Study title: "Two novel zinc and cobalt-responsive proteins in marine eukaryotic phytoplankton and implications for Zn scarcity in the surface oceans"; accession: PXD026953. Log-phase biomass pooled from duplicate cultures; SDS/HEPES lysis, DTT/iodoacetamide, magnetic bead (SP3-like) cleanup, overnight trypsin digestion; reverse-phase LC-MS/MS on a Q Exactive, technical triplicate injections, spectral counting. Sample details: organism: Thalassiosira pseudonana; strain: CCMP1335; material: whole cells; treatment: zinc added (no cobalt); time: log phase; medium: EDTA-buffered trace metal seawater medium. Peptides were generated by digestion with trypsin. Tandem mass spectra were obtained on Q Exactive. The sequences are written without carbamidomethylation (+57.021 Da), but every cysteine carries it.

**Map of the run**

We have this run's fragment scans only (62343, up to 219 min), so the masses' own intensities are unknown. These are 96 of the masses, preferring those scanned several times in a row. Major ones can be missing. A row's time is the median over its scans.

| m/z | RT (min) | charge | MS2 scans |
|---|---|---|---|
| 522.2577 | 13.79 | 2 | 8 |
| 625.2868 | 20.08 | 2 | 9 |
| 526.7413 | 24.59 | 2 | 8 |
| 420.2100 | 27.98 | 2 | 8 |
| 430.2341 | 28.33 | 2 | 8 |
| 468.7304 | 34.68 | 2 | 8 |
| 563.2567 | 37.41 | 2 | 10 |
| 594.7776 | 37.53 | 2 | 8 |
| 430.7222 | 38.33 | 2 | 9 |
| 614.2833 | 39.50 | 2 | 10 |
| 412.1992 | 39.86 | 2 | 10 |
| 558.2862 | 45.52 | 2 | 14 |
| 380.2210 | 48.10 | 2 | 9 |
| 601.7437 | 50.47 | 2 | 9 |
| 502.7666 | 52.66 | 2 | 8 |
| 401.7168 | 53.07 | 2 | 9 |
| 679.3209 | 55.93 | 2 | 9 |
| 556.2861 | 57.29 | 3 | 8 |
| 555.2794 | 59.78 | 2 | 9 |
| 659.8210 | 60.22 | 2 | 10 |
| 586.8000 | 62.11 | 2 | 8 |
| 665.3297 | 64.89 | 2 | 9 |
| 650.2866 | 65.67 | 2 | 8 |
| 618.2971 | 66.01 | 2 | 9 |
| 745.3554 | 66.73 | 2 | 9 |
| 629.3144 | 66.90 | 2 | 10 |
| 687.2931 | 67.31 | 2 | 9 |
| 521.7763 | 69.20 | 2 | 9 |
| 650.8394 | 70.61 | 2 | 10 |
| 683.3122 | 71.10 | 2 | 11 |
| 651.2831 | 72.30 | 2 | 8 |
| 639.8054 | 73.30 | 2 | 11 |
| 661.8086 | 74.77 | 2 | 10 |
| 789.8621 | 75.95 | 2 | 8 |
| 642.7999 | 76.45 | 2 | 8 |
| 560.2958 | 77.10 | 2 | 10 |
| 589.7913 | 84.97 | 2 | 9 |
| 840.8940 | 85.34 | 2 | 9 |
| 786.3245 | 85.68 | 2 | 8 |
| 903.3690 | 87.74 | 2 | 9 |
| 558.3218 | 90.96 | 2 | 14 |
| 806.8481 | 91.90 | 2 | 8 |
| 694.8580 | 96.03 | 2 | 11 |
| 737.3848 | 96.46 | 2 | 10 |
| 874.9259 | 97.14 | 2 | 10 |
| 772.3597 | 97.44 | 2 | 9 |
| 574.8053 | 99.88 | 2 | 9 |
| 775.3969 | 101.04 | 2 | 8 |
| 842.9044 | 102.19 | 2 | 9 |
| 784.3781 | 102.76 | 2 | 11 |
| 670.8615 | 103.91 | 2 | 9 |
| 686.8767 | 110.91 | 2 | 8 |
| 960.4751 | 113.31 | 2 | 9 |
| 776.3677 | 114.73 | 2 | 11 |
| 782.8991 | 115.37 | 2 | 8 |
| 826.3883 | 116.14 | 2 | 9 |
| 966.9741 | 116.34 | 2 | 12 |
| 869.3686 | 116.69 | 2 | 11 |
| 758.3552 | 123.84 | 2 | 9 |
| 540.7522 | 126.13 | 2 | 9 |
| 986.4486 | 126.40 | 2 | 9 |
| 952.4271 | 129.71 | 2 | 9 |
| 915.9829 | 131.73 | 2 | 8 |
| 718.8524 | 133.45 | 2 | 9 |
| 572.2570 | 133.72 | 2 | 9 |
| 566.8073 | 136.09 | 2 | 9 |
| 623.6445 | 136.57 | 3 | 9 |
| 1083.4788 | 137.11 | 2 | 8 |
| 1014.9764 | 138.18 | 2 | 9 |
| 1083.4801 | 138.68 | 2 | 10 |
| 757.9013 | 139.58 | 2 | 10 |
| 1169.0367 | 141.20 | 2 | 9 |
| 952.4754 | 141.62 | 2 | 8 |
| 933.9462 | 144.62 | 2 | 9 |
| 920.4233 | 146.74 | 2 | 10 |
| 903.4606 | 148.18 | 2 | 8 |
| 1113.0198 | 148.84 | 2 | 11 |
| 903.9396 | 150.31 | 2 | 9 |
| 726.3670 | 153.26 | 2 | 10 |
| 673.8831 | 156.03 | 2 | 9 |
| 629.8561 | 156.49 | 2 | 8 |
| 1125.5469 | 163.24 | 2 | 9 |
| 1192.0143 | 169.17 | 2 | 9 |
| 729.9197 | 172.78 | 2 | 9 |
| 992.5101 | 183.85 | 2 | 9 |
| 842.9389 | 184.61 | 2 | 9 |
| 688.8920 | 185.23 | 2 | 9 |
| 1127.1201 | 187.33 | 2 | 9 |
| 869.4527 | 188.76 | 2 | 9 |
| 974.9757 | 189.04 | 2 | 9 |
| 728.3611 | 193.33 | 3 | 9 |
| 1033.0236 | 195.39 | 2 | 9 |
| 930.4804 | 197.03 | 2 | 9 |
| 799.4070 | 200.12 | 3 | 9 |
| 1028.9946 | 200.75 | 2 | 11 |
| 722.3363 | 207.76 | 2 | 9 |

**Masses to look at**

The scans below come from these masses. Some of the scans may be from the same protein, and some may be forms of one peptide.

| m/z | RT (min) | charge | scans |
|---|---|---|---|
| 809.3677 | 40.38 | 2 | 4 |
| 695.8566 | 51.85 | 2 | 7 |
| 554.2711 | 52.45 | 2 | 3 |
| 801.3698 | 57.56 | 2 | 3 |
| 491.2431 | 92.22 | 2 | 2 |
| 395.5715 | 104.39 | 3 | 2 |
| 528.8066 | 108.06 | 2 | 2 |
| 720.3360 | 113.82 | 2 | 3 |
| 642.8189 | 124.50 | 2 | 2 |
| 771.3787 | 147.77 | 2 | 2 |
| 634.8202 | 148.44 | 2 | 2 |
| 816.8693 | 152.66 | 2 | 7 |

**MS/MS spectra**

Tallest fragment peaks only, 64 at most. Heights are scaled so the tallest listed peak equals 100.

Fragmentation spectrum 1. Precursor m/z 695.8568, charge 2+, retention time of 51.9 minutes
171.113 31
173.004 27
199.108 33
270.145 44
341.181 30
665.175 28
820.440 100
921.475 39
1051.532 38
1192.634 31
Candidates:
1. TPAAETPITSSTSK, probability 90%
Protein: Calcyclin-binding protein (THAPSDRAFT_bd804, B8LED0, Thalassiosira pseudonana)
Assigned peaks: 820.440 -> y(8); 199.108 -> b(2); 270.145 -> b(3); 341.181 -> b(4); 171.113 -> a(2)

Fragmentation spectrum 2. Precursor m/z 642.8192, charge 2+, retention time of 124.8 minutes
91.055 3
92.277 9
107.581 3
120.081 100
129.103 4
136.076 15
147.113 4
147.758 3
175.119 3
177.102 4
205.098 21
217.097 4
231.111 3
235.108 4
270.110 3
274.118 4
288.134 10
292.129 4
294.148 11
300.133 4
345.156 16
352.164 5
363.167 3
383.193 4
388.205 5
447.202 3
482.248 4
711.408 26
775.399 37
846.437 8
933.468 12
Candidates:
1. FGFSAPGDIVM(+15.99)K, probability 99%
Protein: Transketolase (TKT2, B8BTR4, Thalassiosira pseudonana)
Assigned peaks: 147.113 -> y(1); 294.148 -> y(2); 775.399 -> y(7); 388.205 -> y(7)++; 846.437 -> y(8); 933.468 -> y(9); 205.098 -> b(2); 352.164 -> b(3); 129.103 -> y(1)-H2O; 177.102 -> a(2); 217.097 -> int FS-H2O; 235.108 -> int FS; 270.110 -> int PGD; 274.118 -> int GFS-H2O; 292.129 -> int GFS; 363.167 -> int GFSA; 383.193 -> int PGDI; 120.081 -> immonium F

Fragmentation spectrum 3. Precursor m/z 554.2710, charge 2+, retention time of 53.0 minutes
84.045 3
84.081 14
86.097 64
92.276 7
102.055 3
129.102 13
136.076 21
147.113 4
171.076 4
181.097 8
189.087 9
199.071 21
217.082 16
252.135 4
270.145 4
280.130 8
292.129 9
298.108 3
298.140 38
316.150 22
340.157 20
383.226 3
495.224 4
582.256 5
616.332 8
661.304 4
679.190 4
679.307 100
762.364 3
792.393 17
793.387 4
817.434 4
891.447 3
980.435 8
Candidates:
1. ESVLPSSCTK, probability 99%
Protein: Transketolase (TKT2, B8BTR4, Thalassiosira pseudonana)
Assigned peaks: 147.113 -> y(1); 495.224 -> y(4); 582.256 -> y(5); 679.307 -> y(6); 340.157 -> y(6)++; 792.393 -> y(7); 217.082 -> b(2); 316.150 -> b(3); 129.102 -> y(1)-H2O; 661.304 -> y(6)-H2O; 199.071 -> b(2)-H2O; 298.140 -> b(3)-H2O; 102.055 -> a(1); 189.087 -> a(2); 84.045 -> immonium E-H2O; 84.081 -> immonium K-NH3; 86.097 -> immonium L/I

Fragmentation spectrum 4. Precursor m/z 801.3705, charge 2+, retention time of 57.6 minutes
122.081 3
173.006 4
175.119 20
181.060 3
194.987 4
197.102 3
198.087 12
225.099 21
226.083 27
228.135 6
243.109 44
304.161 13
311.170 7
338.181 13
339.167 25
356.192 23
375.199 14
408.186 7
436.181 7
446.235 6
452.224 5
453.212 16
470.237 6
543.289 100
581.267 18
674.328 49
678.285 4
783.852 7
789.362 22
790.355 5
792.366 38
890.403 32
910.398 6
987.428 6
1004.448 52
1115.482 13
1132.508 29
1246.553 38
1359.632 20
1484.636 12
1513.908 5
Candidates:
1. QNLNQNTDMPAAER, probability 99%
Protein: Transketolase (TKT2, B8BTR4, Thalassiosira pseudonana)
Assigned peaks: 175.119 -> y(1); 304.161 -> y(2); 375.199 -> y(3); 446.235 -> y(4); 543.289 -> y(5); 674.328 -> y(6); 789.362 -> y(7); 890.403 -> y(8); 1004.448 -> y(9); 1132.508 -> y(10); 1246.553 -> y(11); 1359.632 -> y(12); 243.109 -> b(2); 356.192 -> b(3); 470.237 -> b(4); 987.428 -> y(9)-NH3; 1115.482 -> y(10)-NH3; 225.099 -> b(2)-H2O; 226.083 -> b(2)-NH3; 338.181 -> b(3)-H2O; 339.167 -> b(3)-NH3; 452.224 -> b(4)-H2O; 453.212 -> b(4)-NH3; 581.267 -> b(5)-NH3; 910.398 -> b(8)-H2O; 792.366 -> p-H2O++; 228.135 -> int NL

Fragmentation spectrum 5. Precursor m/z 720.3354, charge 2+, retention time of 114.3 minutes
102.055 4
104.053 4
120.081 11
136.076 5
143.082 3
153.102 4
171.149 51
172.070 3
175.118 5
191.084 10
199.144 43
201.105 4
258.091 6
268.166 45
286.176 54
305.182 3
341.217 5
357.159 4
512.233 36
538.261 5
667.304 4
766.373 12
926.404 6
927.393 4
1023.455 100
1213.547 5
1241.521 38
Candidates:
1. VVSMPCVEAYER, probability 99%
Protein: Transketolase (TKT2, B8BTR4, Thalassiosira pseudonana)
Assigned peaks: 175.118 -> y(1); 538.261 -> y(4); 667.304 -> y(5); 766.373 -> y(6); 926.404 -> y(7); 1023.455 -> y(8); 512.233 -> y(8)++; 1241.521 -> y(10); 199.144 -> b(2); 286.176 -> b(3); 268.166 -> b(3)-H2O; 171.149 -> a(2); 258.091 -> int PC; 357.159 -> int PCV; 102.055 -> immonium E; 104.053 -> immonium M; 136.076 -> immonium Y

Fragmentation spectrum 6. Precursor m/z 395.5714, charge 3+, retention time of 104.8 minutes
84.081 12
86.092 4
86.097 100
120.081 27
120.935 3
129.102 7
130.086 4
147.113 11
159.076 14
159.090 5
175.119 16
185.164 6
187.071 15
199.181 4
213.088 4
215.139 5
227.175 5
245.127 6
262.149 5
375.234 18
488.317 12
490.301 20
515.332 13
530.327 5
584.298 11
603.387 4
Candidates:
1. KEGPTALILSR, probability 99%
Protein: Transketolase (TKT2, B8BTR4, Thalassiosira pseudonana)
Assigned peaks: 175.119 -> y(1); 262.149 -> y(2); 375.234 -> y(3); 488.317 -> y(4); 584.298 -> b(6); 245.127 -> y(2)-NH3; 159.076 -> int EG-CO; 187.071 -> int EG; 199.181 -> int LI-CO; 227.175 -> int LI; 84.081 -> immonium K-NH3; 86.097 -> immonium L/I

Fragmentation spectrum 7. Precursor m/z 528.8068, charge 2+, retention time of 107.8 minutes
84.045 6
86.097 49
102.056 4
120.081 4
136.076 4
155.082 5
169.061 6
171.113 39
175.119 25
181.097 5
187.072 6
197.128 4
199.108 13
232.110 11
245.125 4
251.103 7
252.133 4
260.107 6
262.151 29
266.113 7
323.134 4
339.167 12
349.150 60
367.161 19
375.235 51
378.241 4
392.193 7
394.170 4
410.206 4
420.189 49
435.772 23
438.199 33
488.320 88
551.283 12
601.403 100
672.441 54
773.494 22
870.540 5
Relative to scan 6, the neutral mass is about 128.09 Da lighter. Recurring here: that scan's y(1), y(2), y(3) and y(4).
Candidates:
1. EGPTALILSR, probability 99%
Protein: Transketolase (TKT2, B8BTR4, Thalassiosira pseudonana)
Assigned peaks: 175.119 -> y(1); 262.151 -> y(2); 375.235 -> y(3); 488.320 -> y(4); 601.403 -> y(5); 672.441 -> y(6); 773.494 -> y(7); 870.540 -> y(8); 435.772 -> y(8)++; 187.072 -> b(2); 245.125 -> y(2)-NH3; 378.241 -> y(7)-H2O++; 169.061 -> b(2)-H2O; 266.113 -> b(3)-H2O; 367.161 -> b(4)-H2O; 438.199 -> b(5)-H2O; 551.283 -> b(6)-H2O; 102.056 -> a(1); 155.082 -> int GP; 171.113 -> int PT-CO; 181.097 -> int PT-H2O; 199.108 -> int PT; 84.045 -> immonium E-H2O; 86.097 -> immonium L/I

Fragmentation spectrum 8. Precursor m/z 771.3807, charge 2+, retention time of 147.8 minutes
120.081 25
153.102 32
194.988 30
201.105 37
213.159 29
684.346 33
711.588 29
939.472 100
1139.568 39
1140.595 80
Candidates: unassigned

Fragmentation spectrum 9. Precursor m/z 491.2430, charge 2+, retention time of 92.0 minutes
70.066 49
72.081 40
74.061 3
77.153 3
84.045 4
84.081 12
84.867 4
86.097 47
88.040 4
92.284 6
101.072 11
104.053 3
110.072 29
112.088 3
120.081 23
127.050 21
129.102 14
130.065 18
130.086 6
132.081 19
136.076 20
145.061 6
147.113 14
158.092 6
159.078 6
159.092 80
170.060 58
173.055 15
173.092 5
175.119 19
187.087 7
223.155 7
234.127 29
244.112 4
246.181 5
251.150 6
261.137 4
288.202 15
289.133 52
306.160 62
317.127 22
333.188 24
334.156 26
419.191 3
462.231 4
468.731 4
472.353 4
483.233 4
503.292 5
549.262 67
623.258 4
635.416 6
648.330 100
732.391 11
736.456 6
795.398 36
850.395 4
Candidates:
1. WFVSEGTR, probability 99%
Protein: Transketolase (TKT2, B8BTR4, Thalassiosira pseudonana)
Assigned peaks: 175.119 -> y(1); 333.188 -> y(3); 462.231 -> y(4); 549.262 -> y(5); 648.330 -> y(6); 795.398 -> y(7); 334.156 -> b(2); 158.092 -> y(1)-NH3; 306.160 -> a(2); 159.078 -> int GT; 72.081 -> immonium V; 74.061 -> immonium T; 84.045 -> immonium E-H2O; 112.088 -> immonium R-NH3; 120.081 -> immonium F; 159.092 -> immonium W

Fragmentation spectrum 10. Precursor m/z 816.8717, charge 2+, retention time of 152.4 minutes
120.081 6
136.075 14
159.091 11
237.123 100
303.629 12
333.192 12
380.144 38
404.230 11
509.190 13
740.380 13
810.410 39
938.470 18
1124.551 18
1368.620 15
Candidates:
1. TYDEWQATYAAWK, probability 99%
Protein: Transketolase (TKT2, B8BTR4, Thalassiosira pseudonana)
Assigned peaks: 333.192 -> y(2); 404.230 -> y(3); 810.410 -> y(7); 938.470 -> y(8); 1124.551 -> y(9); 1368.620 -> y(11); 380.144 -> b(3); 509.190 -> b(4); 237.123 -> a(2); 136.075 -> immonium Y; 159.091 -> immonium W

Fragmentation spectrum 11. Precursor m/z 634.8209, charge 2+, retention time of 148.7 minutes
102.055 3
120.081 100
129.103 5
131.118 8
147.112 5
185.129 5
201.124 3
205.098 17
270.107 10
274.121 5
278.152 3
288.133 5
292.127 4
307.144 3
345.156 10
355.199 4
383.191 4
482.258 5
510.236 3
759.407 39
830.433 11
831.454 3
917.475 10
Against scan 2, the neutral mass is about 16.00 Da lighter. Shared peaks include scan 2's b(2) and y(1). Moved by the same mass: scan 2's y(2) to 278.152, y(7) to 759.407, y(8) to 830.433, y(9) to 917.475.
Candidates:
1. FGFSAPGDIVMK, probability 99%
Protein: Transketolase (TKT2, B8BTR4, Thalassiosira pseudonana)
Assigned peaks: 147.112 -> y(1); 278.152 -> y(2); 759.407 -> y(7); 830.433 -> y(8); 917.475 -> y(9); 205.098 -> b(2); 510.236 -> b(5); 129.103 -> y(1)-H2O; 270.107 -> int PGD; 292.127 -> int GFS; 383.191 -> int PGDI; 482.258 -> int PGDIV; 120.081 -> immonium F

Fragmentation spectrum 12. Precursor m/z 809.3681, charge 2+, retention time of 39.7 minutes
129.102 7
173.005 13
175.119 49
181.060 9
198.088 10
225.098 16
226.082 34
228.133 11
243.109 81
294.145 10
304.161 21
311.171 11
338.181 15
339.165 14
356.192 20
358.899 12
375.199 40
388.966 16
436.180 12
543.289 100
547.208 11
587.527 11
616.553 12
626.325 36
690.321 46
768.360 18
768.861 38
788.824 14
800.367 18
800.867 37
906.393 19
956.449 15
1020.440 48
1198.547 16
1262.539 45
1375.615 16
Against scan 4, this peptide measures about 16.00 Da heavier. The peaks in common include that scan's b(2), b(3), y(1), y(2), y(3) and y(5). Moved by the same mass: that scan's y(6) to 690.321, y(8) to 906.393, y(9) to 1020.440, y(11) to 1262.539, y(12) to 1375.615.
Candidates:
1. QNLNQNTDM(+15.99)PAAER, probability 99%
Protein: Transketolase (TKT2, B8BTR4, Thalassiosira pseudonana)
Assigned peaks: 175.119 -> y(1); 304.161 -> y(2); 375.199 -> y(3); 543.289 -> y(5); 690.321 -> y(6); 906.393 -> y(8); 1020.440 -> y(9); 1262.539 -> y(11); 1375.615 -> y(12); 243.109 -> b(2); 356.192 -> b(3); 626.325 -> y(6)-CH4SO; 1198.547 -> y(11)-CH4SO; 225.098 -> b(2)-H2O; 226.082 -> b(2)-NH3; 338.181 -> b(3)-H2O; 339.165 -> b(3)-NH3; 800.367 -> p-H2O++; 228.133 -> int NL

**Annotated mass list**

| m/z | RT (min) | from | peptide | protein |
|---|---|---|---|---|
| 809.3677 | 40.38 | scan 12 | QNLNQNTDM(+15.99)PAAER | TKT2 |
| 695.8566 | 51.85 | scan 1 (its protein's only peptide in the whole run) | TPAAETPITSSTSK | Calcyclin-binding protein (B8LED0) (rests on one peptide) |
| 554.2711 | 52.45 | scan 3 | ESVLPSSCTK | TKT2 |
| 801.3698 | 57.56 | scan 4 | QNLNQNTDMPAAER | TKT2 |
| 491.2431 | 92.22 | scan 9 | WFVSEGTR | TKT2 |
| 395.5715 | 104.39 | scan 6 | KEGPTALILSR | TKT2 |
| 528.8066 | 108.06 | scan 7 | EGPTALILSR | TKT2 |
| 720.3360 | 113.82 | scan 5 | VVSMPCVEAYER | TKT2 |
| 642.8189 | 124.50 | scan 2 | FGFSAPGDIVM(+15.99)K | TKT2 |
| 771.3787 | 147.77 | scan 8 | unlabelled | - |
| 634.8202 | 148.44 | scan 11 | FGFSAPGDIVMK | TKT2 |
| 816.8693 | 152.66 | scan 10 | TYDEWQATYAAWK | TKT2 |

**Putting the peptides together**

- Scans 2, 3, 4, 5, 6, 7, 9, 10, 11 and 12: 8 peptides of Transketolase (TKT2, B8BTR4, Thalassiosira pseudonana). These scans cover residues 287-294, 307-319, 515-539, 583-594, 601-610 and 635-646 of its 663 residues.